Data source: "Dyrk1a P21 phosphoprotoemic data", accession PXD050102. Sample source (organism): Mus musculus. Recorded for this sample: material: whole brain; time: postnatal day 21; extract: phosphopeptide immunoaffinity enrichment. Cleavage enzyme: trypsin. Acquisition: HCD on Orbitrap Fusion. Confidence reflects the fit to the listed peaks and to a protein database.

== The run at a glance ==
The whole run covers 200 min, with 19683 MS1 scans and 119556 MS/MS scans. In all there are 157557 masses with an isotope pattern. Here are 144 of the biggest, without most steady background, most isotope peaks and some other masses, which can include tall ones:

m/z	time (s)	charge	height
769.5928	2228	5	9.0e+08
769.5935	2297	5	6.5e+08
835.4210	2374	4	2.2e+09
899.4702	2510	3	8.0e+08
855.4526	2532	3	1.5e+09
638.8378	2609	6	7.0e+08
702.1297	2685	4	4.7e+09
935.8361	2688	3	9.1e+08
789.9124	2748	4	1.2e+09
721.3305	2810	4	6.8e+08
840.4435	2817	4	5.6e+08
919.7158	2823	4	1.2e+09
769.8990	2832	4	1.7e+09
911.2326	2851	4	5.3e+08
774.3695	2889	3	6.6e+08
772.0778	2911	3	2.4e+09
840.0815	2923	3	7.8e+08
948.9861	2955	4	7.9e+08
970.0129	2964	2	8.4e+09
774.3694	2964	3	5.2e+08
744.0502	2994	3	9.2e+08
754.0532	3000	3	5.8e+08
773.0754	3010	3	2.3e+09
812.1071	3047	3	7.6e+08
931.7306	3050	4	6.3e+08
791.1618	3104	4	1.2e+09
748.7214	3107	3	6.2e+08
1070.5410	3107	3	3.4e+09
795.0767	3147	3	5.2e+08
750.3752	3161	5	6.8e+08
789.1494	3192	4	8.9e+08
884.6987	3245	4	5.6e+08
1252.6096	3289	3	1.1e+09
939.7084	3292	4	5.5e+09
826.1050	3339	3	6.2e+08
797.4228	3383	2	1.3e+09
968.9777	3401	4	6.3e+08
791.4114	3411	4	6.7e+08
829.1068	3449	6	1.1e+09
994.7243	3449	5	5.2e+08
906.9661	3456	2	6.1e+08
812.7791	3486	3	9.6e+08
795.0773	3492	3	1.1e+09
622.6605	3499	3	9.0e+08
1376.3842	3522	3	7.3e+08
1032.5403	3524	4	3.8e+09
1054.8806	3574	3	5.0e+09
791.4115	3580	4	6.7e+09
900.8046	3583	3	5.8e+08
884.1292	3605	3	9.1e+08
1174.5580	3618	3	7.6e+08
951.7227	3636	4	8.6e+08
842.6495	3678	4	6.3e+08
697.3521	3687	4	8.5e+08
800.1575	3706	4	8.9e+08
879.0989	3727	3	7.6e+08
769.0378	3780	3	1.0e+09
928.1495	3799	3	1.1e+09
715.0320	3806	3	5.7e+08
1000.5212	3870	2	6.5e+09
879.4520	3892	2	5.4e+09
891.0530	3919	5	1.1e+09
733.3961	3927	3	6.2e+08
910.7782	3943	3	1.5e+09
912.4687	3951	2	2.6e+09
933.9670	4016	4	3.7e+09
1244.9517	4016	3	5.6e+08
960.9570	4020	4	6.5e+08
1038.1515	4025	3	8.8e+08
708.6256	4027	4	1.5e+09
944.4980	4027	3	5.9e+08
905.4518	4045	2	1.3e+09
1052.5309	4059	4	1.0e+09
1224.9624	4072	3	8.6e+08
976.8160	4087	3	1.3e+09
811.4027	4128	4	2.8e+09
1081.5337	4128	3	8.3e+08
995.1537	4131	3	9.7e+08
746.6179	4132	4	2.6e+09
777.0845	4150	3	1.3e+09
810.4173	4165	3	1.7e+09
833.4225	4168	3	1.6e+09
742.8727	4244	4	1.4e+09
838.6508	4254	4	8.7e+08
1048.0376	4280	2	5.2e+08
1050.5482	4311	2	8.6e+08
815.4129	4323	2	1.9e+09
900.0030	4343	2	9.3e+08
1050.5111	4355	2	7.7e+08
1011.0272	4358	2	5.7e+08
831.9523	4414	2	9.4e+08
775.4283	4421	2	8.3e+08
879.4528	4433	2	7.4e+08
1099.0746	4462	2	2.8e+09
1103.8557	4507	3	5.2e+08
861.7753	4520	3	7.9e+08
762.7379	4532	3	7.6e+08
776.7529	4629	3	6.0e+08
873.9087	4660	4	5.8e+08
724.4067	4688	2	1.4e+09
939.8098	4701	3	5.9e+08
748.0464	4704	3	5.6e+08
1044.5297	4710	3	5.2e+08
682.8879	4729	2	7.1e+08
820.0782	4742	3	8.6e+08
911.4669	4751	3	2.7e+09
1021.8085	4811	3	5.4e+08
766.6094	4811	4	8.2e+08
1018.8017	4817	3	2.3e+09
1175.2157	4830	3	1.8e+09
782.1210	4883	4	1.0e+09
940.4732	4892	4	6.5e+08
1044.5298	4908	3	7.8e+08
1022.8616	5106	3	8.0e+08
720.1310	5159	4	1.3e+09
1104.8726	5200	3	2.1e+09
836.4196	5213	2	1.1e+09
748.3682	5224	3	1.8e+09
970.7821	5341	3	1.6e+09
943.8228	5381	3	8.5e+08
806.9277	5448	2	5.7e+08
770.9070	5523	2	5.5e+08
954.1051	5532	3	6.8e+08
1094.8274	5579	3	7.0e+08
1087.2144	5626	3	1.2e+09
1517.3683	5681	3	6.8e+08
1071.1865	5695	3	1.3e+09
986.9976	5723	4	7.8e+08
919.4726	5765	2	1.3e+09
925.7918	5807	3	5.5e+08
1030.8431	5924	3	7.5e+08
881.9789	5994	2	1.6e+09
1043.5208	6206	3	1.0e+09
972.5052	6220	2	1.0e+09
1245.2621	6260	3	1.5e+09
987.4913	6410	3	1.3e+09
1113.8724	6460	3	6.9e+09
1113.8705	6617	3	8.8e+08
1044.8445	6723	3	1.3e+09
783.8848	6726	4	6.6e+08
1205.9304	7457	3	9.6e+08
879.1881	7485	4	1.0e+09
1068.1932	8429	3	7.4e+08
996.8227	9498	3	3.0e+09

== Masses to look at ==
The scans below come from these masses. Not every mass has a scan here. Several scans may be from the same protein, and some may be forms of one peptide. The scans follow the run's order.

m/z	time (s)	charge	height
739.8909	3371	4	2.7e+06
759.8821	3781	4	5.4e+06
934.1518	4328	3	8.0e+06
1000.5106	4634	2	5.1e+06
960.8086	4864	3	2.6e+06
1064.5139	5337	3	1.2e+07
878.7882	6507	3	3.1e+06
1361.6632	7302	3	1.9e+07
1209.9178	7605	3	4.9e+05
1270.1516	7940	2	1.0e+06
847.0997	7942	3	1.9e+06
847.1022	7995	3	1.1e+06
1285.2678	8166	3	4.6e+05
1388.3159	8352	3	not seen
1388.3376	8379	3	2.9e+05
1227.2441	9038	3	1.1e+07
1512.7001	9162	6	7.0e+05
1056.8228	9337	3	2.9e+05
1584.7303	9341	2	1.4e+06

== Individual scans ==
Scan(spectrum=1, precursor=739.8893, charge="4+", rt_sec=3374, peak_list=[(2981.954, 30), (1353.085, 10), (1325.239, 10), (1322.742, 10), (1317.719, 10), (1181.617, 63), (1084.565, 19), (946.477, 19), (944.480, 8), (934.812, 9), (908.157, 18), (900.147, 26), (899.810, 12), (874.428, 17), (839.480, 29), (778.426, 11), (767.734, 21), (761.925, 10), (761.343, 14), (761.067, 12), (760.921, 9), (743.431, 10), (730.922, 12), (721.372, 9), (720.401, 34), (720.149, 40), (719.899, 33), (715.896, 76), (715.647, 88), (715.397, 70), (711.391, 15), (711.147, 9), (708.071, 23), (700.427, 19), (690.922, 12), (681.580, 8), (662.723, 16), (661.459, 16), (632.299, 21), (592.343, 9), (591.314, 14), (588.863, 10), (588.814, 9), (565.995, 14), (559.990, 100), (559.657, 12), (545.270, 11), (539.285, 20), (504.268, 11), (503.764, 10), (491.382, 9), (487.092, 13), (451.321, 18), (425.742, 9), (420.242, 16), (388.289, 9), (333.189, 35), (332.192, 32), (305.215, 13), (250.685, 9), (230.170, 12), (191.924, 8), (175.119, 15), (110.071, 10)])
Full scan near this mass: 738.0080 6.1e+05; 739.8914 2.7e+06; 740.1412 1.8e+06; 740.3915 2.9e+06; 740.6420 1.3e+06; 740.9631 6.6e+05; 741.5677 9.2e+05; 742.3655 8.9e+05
Rank 1: (+304.21)-RSDSQQAVK(+304.21)S(+79.97)PPLLESPDASR (99%)
From: Sorting nexin-17 (Snx17, Q8BVL3)
Matched peaks: 175.119 y1, 333.189 y3, 545.270 y5, 632.299 y6, 761.343 y7, 874.428 y8, 1084.565 y10, 1181.617 y11, 591.314 y11²⁺, 332.192 b3²⁺, 503.764 b6²⁺, 539.285 b7²⁺, 588.814 b8²⁺, 839.480 b10-H3PO4²⁺, 715.397 p-H3PO4⁴⁺, 305.215 intact tag, 504.268 b6²⁺ 13C, 715.647 p-H3PO4⁴⁺ 13C, 715.896 p-H3PO4⁴⁺ 13C2

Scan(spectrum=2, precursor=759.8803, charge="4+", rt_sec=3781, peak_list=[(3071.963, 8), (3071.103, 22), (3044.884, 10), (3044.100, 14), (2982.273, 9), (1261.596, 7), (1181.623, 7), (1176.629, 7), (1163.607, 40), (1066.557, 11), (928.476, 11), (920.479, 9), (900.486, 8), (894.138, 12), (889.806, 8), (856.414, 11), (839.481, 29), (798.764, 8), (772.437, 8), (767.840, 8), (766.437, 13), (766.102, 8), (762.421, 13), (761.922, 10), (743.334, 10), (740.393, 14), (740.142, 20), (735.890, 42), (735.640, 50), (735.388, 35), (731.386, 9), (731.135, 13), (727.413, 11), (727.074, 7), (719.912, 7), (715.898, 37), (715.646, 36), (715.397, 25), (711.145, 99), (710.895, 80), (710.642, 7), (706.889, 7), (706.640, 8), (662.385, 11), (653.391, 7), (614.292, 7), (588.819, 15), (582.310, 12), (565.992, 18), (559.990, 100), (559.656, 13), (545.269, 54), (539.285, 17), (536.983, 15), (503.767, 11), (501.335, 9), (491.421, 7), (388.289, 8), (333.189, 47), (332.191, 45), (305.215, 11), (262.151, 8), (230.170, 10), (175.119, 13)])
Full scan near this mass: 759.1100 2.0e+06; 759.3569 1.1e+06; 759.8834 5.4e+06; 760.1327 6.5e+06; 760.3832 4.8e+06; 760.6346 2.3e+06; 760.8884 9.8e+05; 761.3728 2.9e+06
Against scan 1, the neutral mass is about 79.96 Da heavier. The peaks in common include that scan's b3²⁺, b6²⁺, b7²⁺, b8²⁺, y1, y3 and y5.
Rank 1: (+304.21)-RSDSQQAVK(+304.21)S(+79.97)PPLLES(+79.97)PDASR (99%)
From: Sorting nexin-17 (Snx17, Q8BVL3)
Matched peaks: 175.119 y1, 262.151 y2, 333.189 y3, 545.269 y5, 332.191 b3²⁺, 503.767 b6²⁺, 539.285 b7²⁺, 1176.629 b8, 588.819 b8²⁺, 536.983 b9³⁺, 614.292 y6-H3PO4, 743.334 y7-H3PO4, 856.414 y8-H3PO4, 1066.557 y10-H3PO4, 1163.607 y11-H3PO4, 582.310 y11-H3PO4²⁺, 839.481 b10-H3PO4²⁺, 928.476 b11-NH3²⁺, 735.388 p-H3PO4⁴⁺, 305.215 intact tag, 735.640 p-H3PO4⁴⁺ 13C, 735.890 p-H3PO4⁴⁺ 13C2

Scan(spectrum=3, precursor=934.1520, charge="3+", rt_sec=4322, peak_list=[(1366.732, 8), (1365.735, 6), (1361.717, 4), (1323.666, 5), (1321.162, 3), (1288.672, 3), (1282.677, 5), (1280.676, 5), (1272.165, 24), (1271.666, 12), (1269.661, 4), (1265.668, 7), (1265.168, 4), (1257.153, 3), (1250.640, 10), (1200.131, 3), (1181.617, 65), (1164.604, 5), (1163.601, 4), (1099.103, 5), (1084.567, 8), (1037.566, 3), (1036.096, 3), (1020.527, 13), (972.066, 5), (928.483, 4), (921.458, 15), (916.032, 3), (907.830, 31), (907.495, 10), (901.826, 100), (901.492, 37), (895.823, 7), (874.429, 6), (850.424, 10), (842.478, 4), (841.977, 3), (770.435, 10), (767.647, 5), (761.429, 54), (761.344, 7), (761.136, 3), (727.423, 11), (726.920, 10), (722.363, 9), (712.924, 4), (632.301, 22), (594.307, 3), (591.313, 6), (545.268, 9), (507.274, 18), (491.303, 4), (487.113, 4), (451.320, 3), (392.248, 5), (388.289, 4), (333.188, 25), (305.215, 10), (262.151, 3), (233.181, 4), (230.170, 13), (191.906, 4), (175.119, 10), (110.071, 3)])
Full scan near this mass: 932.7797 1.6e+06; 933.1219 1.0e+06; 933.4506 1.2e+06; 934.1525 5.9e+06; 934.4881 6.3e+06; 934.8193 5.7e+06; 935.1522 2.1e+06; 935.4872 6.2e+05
Compared with scan 1, this peptide measures about 156.09 Da lighter. Shared peaks include that scan's y3, y5, y6, y7, y8, y10, y11 and y11²⁺.
Rank 1: (+304.21)-SDSQQAVK(+304.21)S(+79.97)PPLLESPDASR (99%)
From: Sorting nexin-17 (Snx17, Q8BVL3)
Matched peaks: 175.119 y1, 262.151 y2, 333.188 y3, 545.268 y5, 632.301 y6, 761.344 y7, 874.429 y8, 1084.567 y10, 1181.617 y11, 591.313 y11²⁺, 392.248 b1, 507.274 b2, 594.307 b3, 722.363 b4, 850.424 b5, 921.458 b6, 1020.527 b7, 726.920 b8²⁺, 1163.601 y11-H2O, 1250.640 y12-H3PO4, 841.977 y13-H3PO4²⁺, 761.429 b9-H3PO4²⁺, 1036.096 b14-H3PO4²⁺, 901.492 p-H3PO4³⁺, 928.483 p-NH3³⁺, 305.215 intact tag, 727.423 b8²⁺ 13C, 842.478 y13-H3PO4²⁺ 13C, 901.826 p-H3PO4³⁺ 13C, 1164.604 y11-H2O 13C

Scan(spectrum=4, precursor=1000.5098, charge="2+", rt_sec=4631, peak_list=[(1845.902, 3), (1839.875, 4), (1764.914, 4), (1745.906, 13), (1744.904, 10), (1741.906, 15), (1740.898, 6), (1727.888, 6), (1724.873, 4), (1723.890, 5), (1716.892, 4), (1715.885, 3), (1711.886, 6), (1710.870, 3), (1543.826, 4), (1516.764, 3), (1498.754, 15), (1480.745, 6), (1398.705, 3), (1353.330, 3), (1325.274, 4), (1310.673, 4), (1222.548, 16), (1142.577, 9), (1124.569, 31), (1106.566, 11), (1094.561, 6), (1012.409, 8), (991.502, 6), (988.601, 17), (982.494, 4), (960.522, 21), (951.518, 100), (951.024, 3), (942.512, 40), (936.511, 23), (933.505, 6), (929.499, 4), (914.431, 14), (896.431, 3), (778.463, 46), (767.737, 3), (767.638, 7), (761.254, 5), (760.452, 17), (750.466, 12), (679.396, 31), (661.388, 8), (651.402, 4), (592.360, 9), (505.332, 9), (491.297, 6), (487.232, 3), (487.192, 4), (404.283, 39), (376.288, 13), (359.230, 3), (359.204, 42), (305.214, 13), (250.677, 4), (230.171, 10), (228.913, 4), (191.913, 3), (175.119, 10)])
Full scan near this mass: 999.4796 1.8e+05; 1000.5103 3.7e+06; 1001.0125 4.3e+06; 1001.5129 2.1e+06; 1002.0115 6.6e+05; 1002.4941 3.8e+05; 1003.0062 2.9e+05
Rank 1: (+304.21)-VTSSVPLPSGGTSS(+79.97)PSR (85%); alternatively (+304.21)-VTSSVPLPS(+79.97)GGTSSPSR (5%); alternatively (+304.21)-VTSSVPLPSGGTS(+79.97)SPSR (5%)
Positional isomers that this scan does not fully resolve.
From: Sorting nexin-17 (Snx17, Q8BVL3)
Matched peaks, taking the likeliest candidate: 175.119 y1, 359.204 y3, 1012.409 y10, 1222.548 y12, 404.283 b1, 505.332 b2, 592.360 b3, 679.396 b4, 778.463 b5, 988.601 b7, 914.431 y10-H3PO4, 1124.569 y12-H3PO4, 1310.673 y14-H3PO4, 1498.754 y16-H3PO4, 661.388 b4-H2O, 760.452 b5-H2O, 1543.826 b14-H3PO4, 376.288 a1, 651.402 a4, 750.466 a5, 951.518 p-H3PO4²⁺, 991.502 p-H2O²⁺, 305.214 intact tag

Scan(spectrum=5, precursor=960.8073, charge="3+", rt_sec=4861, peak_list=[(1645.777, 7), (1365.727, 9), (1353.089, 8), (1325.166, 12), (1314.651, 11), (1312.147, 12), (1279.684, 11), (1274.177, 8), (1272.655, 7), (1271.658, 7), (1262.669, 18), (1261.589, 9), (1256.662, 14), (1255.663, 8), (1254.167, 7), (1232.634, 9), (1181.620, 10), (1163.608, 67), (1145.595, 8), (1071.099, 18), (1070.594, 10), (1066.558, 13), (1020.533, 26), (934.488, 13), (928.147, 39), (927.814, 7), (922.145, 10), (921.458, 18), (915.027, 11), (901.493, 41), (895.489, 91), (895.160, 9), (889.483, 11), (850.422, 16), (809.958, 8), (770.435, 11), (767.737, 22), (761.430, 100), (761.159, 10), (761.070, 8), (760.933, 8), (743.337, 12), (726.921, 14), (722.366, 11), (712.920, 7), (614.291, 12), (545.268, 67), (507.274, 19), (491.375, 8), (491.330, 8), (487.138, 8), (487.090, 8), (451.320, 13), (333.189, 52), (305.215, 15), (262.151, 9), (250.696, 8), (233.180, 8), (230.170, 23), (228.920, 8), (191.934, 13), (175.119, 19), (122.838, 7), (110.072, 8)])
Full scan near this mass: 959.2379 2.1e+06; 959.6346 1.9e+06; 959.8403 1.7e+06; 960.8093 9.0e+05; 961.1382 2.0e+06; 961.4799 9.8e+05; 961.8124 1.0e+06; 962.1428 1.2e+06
Relative to scan 3, the neutral mass is about 79.97 Da heavier. The peaks in common include scan 3's b5, b6, b7, b8²⁺, y1, y2, y3 and y5. Moved by the same mass: scan 3's y11 to 1261.589.
Rank 1: (+304.21)-SDSQQAVK(+304.21)S(+79.97)PPLLES(+79.97)PDASR (99%)
From: Sorting nexin-17 (Snx17, Q8BVL3)
Matched peaks: 175.119 y1, 262.151 y2, 333.189 y3, 545.268 y5, 1261.589 y11, 507.274 b2, 722.366 b4, 850.422 b5, 921.458 b6, 1020.533 b7, 726.921 b8²⁺, 614.291 y6-H3PO4, 743.337 y7-H3PO4, 1066.558 y10-H3PO4, 1163.608 y11-H3PO4, 761.430 b9-H3PO4²⁺, 809.958 b10-H3PO4²⁺, 915.027 b12-H3PO4²⁺, 928.147 p-H3PO4³⁺, 305.215 intact tag

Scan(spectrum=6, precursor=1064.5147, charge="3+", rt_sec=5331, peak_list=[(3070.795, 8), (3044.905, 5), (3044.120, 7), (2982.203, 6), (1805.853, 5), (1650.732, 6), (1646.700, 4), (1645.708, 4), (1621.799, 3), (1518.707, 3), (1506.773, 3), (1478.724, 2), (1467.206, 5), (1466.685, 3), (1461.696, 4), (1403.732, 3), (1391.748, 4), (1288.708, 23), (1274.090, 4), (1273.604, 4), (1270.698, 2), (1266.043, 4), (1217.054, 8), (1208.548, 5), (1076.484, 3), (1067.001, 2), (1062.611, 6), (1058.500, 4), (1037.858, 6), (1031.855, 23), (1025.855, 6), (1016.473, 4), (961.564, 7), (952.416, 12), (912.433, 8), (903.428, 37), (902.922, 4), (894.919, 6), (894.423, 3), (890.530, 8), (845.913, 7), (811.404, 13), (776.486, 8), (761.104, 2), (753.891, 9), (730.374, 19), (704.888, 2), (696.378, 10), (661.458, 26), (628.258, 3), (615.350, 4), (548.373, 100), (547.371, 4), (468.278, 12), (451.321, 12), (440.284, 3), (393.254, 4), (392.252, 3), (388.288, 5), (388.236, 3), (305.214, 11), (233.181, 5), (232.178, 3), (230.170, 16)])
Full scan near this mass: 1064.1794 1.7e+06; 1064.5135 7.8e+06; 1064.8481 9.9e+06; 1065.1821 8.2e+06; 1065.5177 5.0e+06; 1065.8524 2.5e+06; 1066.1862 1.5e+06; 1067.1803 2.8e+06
Rank 1: (+304.21)-YFDNK(+304.21)DDDS(+79.97)DPETANDLPK(+304.21) (99%)
From: Zinc finger protein 639 (Znf639, Q99KZ6)
Matched peaks: 451.321 y1, 548.373 y2, 661.458 y3, 776.486 y4, 890.530 y5, 961.564 y6, 1062.611 y7, 1288.708 y9, 1403.732 y10, 468.278 b1, 615.350 b2, 730.374 b3, 1391.748 b6, 696.378 b6²⁺, 1506.773 b7, 753.891 b7²⁺, 1621.799 b8, 811.404 b8²⁺, 952.416 b10²⁺, 1266.043 b16²⁺, 1270.698 y9-H2O, 845.913 b9-H3PO4²⁺, 1805.853 b10-H3PO4, 903.428 b10-H3PO4²⁺, 1016.473 b12-H3PO4²⁺, 1067.001 b13-H3PO4²⁺, 1217.054 b16-H3PO4²⁺, 1273.604 b17-H3PO4²⁺, 440.284 a1, 1031.855 p-H3PO4³⁺, 628.258 internal-PETAND, 305.214 intact tag

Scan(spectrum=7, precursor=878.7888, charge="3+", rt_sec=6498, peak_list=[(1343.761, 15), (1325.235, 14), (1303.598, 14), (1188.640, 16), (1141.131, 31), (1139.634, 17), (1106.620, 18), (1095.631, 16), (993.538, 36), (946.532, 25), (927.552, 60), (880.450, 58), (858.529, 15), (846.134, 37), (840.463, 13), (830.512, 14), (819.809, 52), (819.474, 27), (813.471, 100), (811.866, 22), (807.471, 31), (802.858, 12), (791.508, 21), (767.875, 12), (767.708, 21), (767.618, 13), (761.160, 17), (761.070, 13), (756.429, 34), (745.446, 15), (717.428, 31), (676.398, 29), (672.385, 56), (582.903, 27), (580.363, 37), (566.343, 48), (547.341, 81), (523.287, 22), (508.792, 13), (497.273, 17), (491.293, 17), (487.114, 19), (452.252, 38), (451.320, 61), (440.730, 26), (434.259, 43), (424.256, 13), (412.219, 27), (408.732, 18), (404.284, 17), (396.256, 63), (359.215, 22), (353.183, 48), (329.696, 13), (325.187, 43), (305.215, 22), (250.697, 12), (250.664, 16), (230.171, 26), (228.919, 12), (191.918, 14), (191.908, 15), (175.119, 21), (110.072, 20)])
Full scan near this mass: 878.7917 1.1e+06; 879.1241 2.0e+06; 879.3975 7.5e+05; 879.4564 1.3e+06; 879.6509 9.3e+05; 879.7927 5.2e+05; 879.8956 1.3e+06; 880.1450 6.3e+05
Rank 1: (+304.21)-ELPTLS(+79.97)PAPDTGLS(+79.97)PSK(+304.21)R (85%); alternatively (+304.21)-ELPTLS(+79.97)PAPDT(+79.97)GLSPSK(+304.21)R (15%)
Positional isomers that this scan does not fully resolve.
From: Phosphatidylinositol 4-kinase beta (Pi4kb, Q8BKC8)
Matched peaks, taking the likeliest candidate: 175.119 y1, 791.508 y4, 396.256 y4²⁺, 434.259 b1, 547.341 b2, 745.446 b4, 858.529 b5, 566.343 y8-H3PO4²⁺, 1343.761 y10-H3PO4, 672.385 y10-H3PO4²⁺, 756.429 y12-H3PO4²⁺, 927.552 b6-H3PO4, 1095.631 b8-H3PO4, 846.134 p-H3PO4³⁺, 305.215 intact tag

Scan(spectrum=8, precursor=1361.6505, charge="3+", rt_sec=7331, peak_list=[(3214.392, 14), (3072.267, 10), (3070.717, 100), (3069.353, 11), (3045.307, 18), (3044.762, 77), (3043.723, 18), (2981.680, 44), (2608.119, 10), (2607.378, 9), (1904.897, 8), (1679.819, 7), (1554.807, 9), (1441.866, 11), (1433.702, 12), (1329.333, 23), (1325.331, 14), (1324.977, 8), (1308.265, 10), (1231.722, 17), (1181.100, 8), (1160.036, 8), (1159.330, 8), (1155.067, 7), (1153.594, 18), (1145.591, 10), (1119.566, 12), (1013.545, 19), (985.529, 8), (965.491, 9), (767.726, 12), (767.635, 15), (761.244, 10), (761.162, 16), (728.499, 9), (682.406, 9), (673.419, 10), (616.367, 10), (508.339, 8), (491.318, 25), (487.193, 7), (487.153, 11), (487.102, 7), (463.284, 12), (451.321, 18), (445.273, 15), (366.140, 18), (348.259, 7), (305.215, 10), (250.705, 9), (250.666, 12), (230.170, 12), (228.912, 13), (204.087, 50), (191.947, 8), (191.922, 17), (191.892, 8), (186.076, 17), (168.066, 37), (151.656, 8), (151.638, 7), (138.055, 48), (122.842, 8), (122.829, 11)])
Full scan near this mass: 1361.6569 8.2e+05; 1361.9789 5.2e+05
Rank 1: (+304.21)-ASPIT(+79.97)NDGEDEFVPSDGLDK(+304.21)DEYAFSSGK(+304.21) (35%); alternatively (+304.21)-ASPITNDGEDEFVPS(+79.97)DGLDK(+304.21)DEYAFSSGK(+304.21) (20%)
Positional isomers that this scan does not fully resolve.
From: DNA topoisomerase 2-beta (Top2b, Q64511), if the peptide is right
Matched peaks, taking the likeliest candidate: 451.321 y1, 508.339 y2, 682.406 y4, 463.284 b2, 673.419 b4, 491.318 y2-NH3, 1153.594 y16-H2O²⁺, 445.273 b2-H2O, 985.529 b7-H3PO4, 348.259 a1, 305.215 intact tag

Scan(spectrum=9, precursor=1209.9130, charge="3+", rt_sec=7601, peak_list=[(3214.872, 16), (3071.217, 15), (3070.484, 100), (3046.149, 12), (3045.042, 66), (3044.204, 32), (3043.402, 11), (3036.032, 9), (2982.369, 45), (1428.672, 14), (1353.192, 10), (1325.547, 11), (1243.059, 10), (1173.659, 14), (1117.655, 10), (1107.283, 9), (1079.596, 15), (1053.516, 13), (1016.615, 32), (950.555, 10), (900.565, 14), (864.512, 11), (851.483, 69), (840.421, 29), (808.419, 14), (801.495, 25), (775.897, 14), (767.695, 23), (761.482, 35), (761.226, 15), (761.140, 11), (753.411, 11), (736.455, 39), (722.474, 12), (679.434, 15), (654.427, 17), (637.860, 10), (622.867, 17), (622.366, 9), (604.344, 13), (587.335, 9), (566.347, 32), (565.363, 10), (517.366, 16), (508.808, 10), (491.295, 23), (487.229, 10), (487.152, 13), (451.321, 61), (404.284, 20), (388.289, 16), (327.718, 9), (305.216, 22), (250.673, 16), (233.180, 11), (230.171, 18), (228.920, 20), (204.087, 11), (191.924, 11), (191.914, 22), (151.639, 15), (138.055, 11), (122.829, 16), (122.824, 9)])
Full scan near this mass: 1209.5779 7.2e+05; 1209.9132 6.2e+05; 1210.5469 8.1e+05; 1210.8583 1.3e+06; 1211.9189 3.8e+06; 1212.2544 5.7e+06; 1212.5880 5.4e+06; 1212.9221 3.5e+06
Rank 1: (+304.21)-VEFDEEFSGT(+79.97)PAEGTGEETLTPSAPVNK(+304.21) picked at isotope +1 (45%); alternatively (+304.21)-VEFDEEFS(+79.97)GTPAEGTGEETLTPSAPVNK(+304.21) picked at isotope +1 (30%); alternatively (+304.21)-VEFDEEFSGTPAEGTGEET(+79.97)LTPSAPVNK(+304.21) picked at isotope +1 (10%); alternatively (+304.21)-VEFDEEFSGTPAEGT(+79.97)GEETLTPSAPVNK(+304.21) picked at isotope +1 (5%)
Positional isomers that this scan does not fully resolve.
From: DNA topoisomerase 2-beta (Top2b, Q64511)
Matched peaks, taking the likeliest candidate: 451.321 y1, 565.363 y2, 761.482 y4, 1016.615 y7, 508.808 y7²⁺, 1117.655 y8, 404.284 b1, 1053.516 b6, 305.216 intact tag

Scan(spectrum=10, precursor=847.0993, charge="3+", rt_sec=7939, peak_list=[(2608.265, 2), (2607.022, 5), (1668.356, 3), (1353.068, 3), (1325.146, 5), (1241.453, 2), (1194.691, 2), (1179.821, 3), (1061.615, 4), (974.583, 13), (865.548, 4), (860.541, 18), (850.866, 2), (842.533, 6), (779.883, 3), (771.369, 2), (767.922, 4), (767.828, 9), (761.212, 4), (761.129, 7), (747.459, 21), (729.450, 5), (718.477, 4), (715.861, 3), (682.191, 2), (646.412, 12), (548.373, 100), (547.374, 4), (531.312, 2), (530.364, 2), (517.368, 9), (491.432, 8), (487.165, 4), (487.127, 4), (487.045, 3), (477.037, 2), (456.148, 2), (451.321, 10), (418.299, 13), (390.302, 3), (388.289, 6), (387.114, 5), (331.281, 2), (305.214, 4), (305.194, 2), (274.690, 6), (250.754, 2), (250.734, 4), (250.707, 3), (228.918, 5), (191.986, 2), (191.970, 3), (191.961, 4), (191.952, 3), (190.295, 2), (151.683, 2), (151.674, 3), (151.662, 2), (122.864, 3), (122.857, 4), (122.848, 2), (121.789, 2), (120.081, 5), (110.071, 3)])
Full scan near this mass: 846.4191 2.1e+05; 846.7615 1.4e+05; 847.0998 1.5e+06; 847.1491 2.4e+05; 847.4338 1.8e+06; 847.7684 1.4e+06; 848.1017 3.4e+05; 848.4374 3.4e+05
Rank 1: (+304.21)-IVETINSDSDS(+79.97)EFGIPK(+304.21) (50%); alternatively (+304.21)-IVETINSDS(+79.97)DSEFGIPK(+304.21) (45%)
Positional isomers that this scan does not fully resolve.
From: DNA topoisomerase 2-beta (Top2b, Q64511)
Matched peaks, taking the likeliest candidate: 451.321 y1, 548.373 y2, 274.690 y2²⁺, 718.477 y4, 865.548 y5, 418.299 b1, 517.368 b2, 646.412 b3, 747.459 b4, 860.541 b5, 974.583 b6, 1061.615 b7, 530.364 y2-H2O, 729.450 b4-H2O, 842.533 b5-H2O, 390.302 a1, 120.081 imm F, 305.214 intact tag

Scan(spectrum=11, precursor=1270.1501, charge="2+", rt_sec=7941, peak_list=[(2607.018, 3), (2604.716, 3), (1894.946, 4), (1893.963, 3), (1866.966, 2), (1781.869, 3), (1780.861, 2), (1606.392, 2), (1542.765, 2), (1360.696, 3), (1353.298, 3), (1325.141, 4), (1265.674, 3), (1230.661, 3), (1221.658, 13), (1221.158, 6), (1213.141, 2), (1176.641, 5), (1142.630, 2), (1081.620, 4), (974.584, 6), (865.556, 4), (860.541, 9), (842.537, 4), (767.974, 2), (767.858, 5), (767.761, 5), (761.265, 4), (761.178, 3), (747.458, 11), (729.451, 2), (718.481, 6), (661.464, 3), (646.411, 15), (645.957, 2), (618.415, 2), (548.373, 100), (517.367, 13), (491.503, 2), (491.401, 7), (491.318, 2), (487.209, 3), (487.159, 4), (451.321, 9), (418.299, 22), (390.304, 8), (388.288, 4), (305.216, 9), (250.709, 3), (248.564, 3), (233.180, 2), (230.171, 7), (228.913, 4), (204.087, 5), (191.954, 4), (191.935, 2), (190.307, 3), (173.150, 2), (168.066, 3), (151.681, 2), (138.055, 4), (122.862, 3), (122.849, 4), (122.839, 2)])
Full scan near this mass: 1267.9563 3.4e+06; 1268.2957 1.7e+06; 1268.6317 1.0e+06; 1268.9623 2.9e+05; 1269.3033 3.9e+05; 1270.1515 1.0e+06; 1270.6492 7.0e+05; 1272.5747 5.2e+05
Rank 1: (+304.21)-IVETINSDS(+79.97)DSEFGIPK(+304.21) (95%)
From: DNA topoisomerase 2-beta (Top2b, Q64511)
Matched peaks: 451.321 y1, 548.373 y2, 661.464 y3, 718.481 y4, 865.556 y5, 1081.620 y7, 418.299 b1, 517.367 b2, 646.411 b3, 747.458 b4, 860.541 b5, 974.584 b6, 1176.641 b8, 1265.674 y9-H3PO4, 729.451 b4-H2O, 842.537 b5-H2O, 1360.696 b10-H3PO4, 1780.861 b14-H3PO4, 390.304 a1, 618.415 a3, 1221.158 p-H3PO4²⁺, 305.216 intact tag, 1221.658 p-H3PO4²⁺ 13C, 1781.869 b14-H3PO4 13C

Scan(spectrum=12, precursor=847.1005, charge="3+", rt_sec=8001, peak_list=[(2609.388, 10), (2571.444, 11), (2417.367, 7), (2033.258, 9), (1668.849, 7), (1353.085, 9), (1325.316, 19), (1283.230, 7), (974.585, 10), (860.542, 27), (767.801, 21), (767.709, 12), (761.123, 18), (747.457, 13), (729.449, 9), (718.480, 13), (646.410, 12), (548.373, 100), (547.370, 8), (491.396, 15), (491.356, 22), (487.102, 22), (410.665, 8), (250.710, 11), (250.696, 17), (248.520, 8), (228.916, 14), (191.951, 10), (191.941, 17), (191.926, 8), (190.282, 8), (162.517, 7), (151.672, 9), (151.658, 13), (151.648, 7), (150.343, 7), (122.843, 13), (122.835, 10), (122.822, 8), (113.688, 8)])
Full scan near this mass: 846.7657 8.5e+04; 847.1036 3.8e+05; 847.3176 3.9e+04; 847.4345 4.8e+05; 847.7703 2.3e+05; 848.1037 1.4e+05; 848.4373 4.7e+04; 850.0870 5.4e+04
Rank 1: (+304.21)-IVETINSDS(+79.97)DSEFGIPK(+304.21) (35%); alternatively (+304.21)-IVETINSDSDS(+79.97)EFGIPK(+304.21) (30%); alternatively (+304.21)-IVETINS(+79.97)DSDSEFGIPK(+304.21) (25%)
Positional isomers that this scan does not fully resolve.
From: DNA topoisomerase 2-beta (Top2b, Q64511)
Matched peaks, taking the likeliest candidate: 548.373 y2, 718.480 y4, 646.410 b3, 747.457 b4, 860.542 b5, 974.585 b6, 729.449 b4-H2O

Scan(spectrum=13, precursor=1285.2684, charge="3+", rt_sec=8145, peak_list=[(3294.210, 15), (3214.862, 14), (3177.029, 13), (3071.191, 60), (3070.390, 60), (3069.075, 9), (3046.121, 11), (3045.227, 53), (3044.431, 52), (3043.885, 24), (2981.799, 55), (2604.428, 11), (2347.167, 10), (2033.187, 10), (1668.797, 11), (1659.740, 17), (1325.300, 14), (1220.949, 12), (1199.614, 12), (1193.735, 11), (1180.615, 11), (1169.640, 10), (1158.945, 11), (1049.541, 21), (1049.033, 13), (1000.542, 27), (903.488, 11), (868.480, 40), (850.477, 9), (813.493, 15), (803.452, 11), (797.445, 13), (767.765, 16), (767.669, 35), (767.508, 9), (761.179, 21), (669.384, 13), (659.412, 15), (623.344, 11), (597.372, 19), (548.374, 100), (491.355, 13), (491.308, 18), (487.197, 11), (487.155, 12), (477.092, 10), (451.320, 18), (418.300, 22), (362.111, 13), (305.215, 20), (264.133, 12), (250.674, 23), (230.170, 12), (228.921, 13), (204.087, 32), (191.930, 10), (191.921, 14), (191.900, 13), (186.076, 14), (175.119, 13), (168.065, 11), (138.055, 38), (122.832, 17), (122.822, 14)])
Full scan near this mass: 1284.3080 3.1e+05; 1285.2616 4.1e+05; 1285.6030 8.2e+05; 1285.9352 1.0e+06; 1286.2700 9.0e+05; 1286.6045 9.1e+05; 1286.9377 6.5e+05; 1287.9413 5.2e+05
Rank 1: (+304.21)-LS(+79.97)EEGQEDSGPEDPPS(+79.97)PPTGTLTTAVQPFHLR (35%); alternatively (+304.21)-LSEEGQEDS(+79.97)GPEDPPS(+79.97)PPTGTLTTAVQPFHLR (20%)
Positional isomers that this scan does not fully resolve.
From: U5 small nuclear ribonucleoprotein TSSC4 (Tssc4, Q9JHE7), if the peptide is right
Matched peaks, taking the likeliest candidate: 175.119 y1, 669.384 y5, 797.445 y6, 1169.640 y10, 868.480 y16²⁺, 1049.033 y19²⁺, 418.300 b1, 1659.740 b13-H3PO4, 305.215 intact tag, 1049.541 y19²⁺ 13C

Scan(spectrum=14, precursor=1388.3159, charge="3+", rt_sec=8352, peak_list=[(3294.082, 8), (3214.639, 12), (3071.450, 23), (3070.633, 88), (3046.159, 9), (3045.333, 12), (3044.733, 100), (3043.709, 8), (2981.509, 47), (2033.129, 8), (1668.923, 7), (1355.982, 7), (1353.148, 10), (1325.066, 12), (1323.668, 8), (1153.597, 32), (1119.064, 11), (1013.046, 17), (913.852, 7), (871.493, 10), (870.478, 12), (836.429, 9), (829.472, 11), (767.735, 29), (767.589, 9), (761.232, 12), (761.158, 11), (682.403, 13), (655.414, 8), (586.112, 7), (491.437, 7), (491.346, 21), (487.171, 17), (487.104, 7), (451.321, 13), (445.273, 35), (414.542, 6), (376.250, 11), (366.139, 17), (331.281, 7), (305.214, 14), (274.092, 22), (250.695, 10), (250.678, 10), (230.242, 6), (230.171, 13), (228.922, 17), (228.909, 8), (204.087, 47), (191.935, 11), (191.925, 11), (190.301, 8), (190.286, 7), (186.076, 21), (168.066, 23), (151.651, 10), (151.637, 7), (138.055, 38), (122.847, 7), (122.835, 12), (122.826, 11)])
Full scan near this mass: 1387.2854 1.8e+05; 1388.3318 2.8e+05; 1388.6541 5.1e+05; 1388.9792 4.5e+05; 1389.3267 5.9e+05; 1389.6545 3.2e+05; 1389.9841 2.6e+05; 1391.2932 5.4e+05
Rank 1: (+304.21)-AS(+79.97)PITNDGEDEFVPS(+79.97)DGLDK(+304.21)DEYAFSSGK(+304.21) (75%); alternatively (+304.21)-AS(+79.97)PIT(+79.97)NDGEDEFVPSDGLDK(+304.21)DEYAFSSGK(+304.21) (15%)
Positional isomers that this scan does not fully resolve.
From: DNA topoisomerase 2-beta (Top2b, Q64511)
Matched peaks, taking the likeliest candidate: 451.321 y1, 682.403 y4, 829.472 y5, 870.478 y10²⁺, 1013.046 y13²⁺, 376.250 b1, 1153.597 y16-H3PO4²⁺, 445.273 b2-H3PO4, 655.414 b4-H3PO4, 836.429 b5-H2O, 305.214 intact tag

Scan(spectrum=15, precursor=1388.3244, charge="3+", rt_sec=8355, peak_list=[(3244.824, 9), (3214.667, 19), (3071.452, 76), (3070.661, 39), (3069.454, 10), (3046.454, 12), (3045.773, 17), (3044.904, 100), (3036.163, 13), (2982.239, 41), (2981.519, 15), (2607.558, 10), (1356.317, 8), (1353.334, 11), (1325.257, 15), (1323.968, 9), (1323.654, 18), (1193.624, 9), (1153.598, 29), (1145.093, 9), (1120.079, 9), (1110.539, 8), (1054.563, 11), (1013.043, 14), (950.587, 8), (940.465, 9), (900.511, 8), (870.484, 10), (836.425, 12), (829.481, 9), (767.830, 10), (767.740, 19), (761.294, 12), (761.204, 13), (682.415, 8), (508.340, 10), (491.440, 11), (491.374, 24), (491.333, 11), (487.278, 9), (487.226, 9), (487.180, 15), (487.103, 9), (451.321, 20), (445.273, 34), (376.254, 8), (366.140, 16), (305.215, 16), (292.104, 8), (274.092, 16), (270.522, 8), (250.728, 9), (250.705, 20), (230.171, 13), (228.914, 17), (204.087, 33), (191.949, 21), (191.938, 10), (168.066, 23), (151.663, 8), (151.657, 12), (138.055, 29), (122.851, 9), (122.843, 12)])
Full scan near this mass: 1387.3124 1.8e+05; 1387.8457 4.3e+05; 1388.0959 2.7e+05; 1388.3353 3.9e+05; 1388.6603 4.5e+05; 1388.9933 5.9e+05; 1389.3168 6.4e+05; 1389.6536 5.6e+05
Rank 1: (+304.21)-AS(+79.97)PITNDGEDEFVPS(+79.97)DGLDK(+304.21)DEYAFSSGK(+304.21) (70%); alternatively (+304.21)-AS(+79.97)PIT(+79.97)NDGEDEFVPSDGLDK(+304.21)DEYAFSSGK(+304.21) (20%)
Positional isomers that this scan does not fully resolve.
From: DNA topoisomerase 2-beta (Top2b, Q64511)
Matched peaks, taking the likeliest candidate: 451.321 y1, 508.340 y2, 682.415 y4, 829.481 y5, 900.511 y6, 870.484 y10²⁺, 1013.043 y13²⁺, 376.254 b1, 1153.598 y16-H3PO4²⁺, 445.273 b2-H3PO4, 836.425 b5-H2O, 305.215 intact tag

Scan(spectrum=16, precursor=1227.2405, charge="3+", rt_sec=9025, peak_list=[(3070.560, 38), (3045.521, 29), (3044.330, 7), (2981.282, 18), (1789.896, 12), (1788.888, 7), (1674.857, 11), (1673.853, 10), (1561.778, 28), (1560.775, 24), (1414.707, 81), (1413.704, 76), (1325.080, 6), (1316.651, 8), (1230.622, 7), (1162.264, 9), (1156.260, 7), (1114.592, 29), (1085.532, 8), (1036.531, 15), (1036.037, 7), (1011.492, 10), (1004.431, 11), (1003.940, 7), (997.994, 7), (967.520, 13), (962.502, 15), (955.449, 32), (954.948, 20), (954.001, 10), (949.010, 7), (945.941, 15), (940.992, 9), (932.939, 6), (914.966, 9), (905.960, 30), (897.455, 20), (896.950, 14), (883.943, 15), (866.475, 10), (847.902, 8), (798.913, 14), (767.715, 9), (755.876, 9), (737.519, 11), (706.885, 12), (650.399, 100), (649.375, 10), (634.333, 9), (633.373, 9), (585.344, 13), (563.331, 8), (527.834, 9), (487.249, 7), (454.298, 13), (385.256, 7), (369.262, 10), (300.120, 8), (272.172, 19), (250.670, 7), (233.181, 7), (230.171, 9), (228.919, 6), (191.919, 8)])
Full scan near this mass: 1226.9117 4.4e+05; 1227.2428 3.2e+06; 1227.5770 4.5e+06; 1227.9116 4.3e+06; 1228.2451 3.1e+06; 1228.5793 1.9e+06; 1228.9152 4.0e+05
Rank 1: (+304.21)-K(+304.21)TS(+79.97)FDQDS(+79.97)DVDIFPSDFTSEPPALPR (80%); alternatively (+304.21)-K(+304.21)T(+79.97)SFDQDS(+79.97)DVDIFPSDFTSEPPALPR (20%)
Positional isomers that this scan does not fully resolve.
From: DNA topoisomerase 2-beta (Top2b, Q64511)
Matched peaks, taking the likeliest candidate: 272.172 y2, 385.256 y3, 650.399 y6, 866.475 y8, 967.520 y9, 1114.592 y10, 1316.651 y12, 1413.704 y13, 1560.775 y14, 1673.853 y15, 1788.888 y16, 737.519 b1, 369.262 b1²⁺, 634.333 b5²⁺, 755.876 b7²⁺, 1003.940 b11²⁺, 633.373 y6-NH3, 454.298 b3-H3PO4²⁺, 527.834 b4-H3PO4²⁺, 585.344 b5-H3PO4²⁺, 649.375 b6-H3PO4²⁺, 706.885 b7-H3PO4²⁺, 847.902 b9-H3PO4²⁺, 954.948 b11-H3PO4²⁺, 1011.492 b12-H3PO4²⁺, 300.120 internal-PSD, 955.449 b11-H3PO4²⁺ 13C, 1414.707 y13 13C, 1561.778 y14 13C, 1674.857 y15 13C, 1789.896 y16 13C

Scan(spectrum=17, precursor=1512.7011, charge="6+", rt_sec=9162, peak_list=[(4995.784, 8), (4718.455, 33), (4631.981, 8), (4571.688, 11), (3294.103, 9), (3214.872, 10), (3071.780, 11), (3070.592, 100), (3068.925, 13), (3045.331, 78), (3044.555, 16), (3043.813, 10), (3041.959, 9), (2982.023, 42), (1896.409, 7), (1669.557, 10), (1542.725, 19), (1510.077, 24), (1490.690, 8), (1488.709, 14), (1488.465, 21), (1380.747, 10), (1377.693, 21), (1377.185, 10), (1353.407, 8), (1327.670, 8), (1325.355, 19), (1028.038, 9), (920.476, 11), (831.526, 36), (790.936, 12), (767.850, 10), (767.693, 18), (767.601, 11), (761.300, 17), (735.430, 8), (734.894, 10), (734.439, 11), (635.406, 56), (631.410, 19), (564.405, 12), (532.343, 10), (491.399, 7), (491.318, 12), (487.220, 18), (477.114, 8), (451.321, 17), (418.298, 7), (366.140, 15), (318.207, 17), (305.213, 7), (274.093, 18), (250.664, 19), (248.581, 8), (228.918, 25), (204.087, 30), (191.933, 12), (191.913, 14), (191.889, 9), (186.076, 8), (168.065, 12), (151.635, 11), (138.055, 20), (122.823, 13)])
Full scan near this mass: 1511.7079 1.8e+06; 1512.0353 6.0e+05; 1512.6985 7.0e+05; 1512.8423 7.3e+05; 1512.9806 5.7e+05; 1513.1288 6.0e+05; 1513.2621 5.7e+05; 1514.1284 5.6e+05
Rank 1: no confident match

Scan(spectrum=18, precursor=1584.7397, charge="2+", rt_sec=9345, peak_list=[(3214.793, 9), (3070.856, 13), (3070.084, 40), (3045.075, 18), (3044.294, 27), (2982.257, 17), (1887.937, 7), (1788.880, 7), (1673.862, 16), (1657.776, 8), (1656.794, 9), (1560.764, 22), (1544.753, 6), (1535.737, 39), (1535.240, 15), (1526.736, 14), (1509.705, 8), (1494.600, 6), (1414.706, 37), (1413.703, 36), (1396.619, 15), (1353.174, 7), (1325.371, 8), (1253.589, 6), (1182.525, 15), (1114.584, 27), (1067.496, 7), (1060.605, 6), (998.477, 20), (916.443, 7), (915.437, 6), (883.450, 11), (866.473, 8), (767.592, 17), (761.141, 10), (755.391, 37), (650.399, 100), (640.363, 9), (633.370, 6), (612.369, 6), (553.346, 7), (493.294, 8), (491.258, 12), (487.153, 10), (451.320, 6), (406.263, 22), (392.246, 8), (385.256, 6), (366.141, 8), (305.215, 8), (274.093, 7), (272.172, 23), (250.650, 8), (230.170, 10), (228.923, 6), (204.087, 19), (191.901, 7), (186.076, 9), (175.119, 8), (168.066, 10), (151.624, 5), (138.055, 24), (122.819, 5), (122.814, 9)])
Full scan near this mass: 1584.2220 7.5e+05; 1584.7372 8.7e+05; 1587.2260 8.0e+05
Rank 1: (+304.21)-TSFDQDS(+79.97)DVDIFPSDFTSEPPALPR picked at isotope +1 (99%)
From: DNA topoisomerase 2-beta (Top2b, Q64511)
Matched peaks: 175.119 y1, 272.172 y2, 385.256 y3, 553.346 y5, 650.399 y6, 866.473 y8, 1114.584 y10, 1413.703 y13, 1560.764 y14, 1673.862 y15, 1788.880 y16, 1887.937 y17, 406.263 b1, 493.294 b2, 640.363 b3, 755.391 b4, 883.450 b5, 998.477 b6, 1494.600 b10, 633.370 y6-NH3, 1067.496 b7-H3PO4, 1182.525 b8-H3PO4, 1396.619 b10-H3PO4, 1509.705 b11-H3PO4, 612.369 a3, 1535.240 p-H3PO4²⁺, 305.215 intact tag, 1414.706 y13 13C, 1535.737 p-H3PO4²⁺ 13C

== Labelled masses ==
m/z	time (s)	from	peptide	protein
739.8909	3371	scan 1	(+304.21)-RSDSQQAVK(+304.21)S(+79.97)PPLLESPDASR	Snx17
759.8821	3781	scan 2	(+304.21)-RSDSQQAVK(+304.21)S(+79.97)PPLLES(+79.97)PDASR	Snx17
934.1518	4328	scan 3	(+304.21)-SDSQQAVK(+304.21)S(+79.97)PPLLESPDASR	Snx17
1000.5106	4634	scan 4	(+304.21)-VTSSVPLPSGGTSS(+79.97)PSR (site uncertain)	Snx17
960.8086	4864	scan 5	(+304.21)-SDSQQAVK(+304.21)S(+79.97)PPLLES(+79.97)PDASR	Snx17
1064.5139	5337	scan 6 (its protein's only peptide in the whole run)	(+304.21)-YFDNK(+304.21)DDDS(+79.97)DPETANDLPK(+304.21)	Znf639 (rests on one peptide)
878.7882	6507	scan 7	(+304.21)-ELPTLS(+79.97)PAPDTGLS(+79.97)PSK(+304.21)R (site uncertain)	Pi4kb
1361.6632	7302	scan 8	(+304.21)-ASPIT(+79.97)NDGEDEFVPSDGLDK(+304.21)DEYAFSSGK(+304.21) (only a guess)	Top2b, if the peptide is right
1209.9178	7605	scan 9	(+304.21)-VEFDEEFSGT(+79.97)PAEGTGEETLTPSAPVNK(+304.21) picked at isotope +1 (site uncertain)	Top2b
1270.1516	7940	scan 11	(+304.21)-IVETINSDS(+79.97)DSEFGIPK(+304.21)	Top2b
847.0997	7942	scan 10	(+304.21)-IVETINSDSDS(+79.97)EFGIPK(+304.21) (site uncertain)	Top2b
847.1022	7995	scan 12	(+304.21)-IVETINSDS(+79.97)DSEFGIPK(+304.21) (site uncertain)	Top2b
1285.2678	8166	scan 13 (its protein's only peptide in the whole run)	(+304.21)-LS(+79.97)EEGQEDSGPEDPPS(+79.97)PPTGTLTTAVQPFHLR (only a guess)	Tssc4, if the peptide is right (rests on one peptide)
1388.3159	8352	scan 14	(+304.21)-AS(+79.97)PITNDGEDEFVPS(+79.97)DGLDK(+304.21)DEYAFSSGK(+304.21) (site uncertain)	Top2b
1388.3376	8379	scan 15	(+304.21)-AS(+79.97)PITNDGEDEFVPS(+79.97)DGLDK(+304.21)DEYAFSSGK(+304.21) (site uncertain)	Top2b
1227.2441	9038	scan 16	(+304.21)-K(+304.21)TS(+79.97)FDQDS(+79.97)DVDIFPSDFTSEPPALPR (site uncertain)	Top2b
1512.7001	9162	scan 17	not assigned	-
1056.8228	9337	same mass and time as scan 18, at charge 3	(+304.21)-TSFDQDS(+79.97)DVDIFPSDFTSEPPALPR picked at isotope +1	Top2b
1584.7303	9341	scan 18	(+304.21)-TSFDQDS(+79.97)DVDIFPSDFTSEPPALPR picked at isotope +1	Top2b

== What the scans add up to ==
- Scans 1, 2, 3, 4 and 5: 3 peptides of Sorting nexin-17 (Snx17, Q8BVL3). These scans cover residues 323-339 and 406-426 of its 470 residues.
- Scans 9, 10, 11, 12, 14, 15, 16 and 18: 5 peptides of DNA topoisomerase 2-beta (Top2b, Q64511). These scans cover residues 1260-1287, 1386-1414, 1503-1519 and 1561-1586 of its 1612 residues. Scan 8 may belong here too.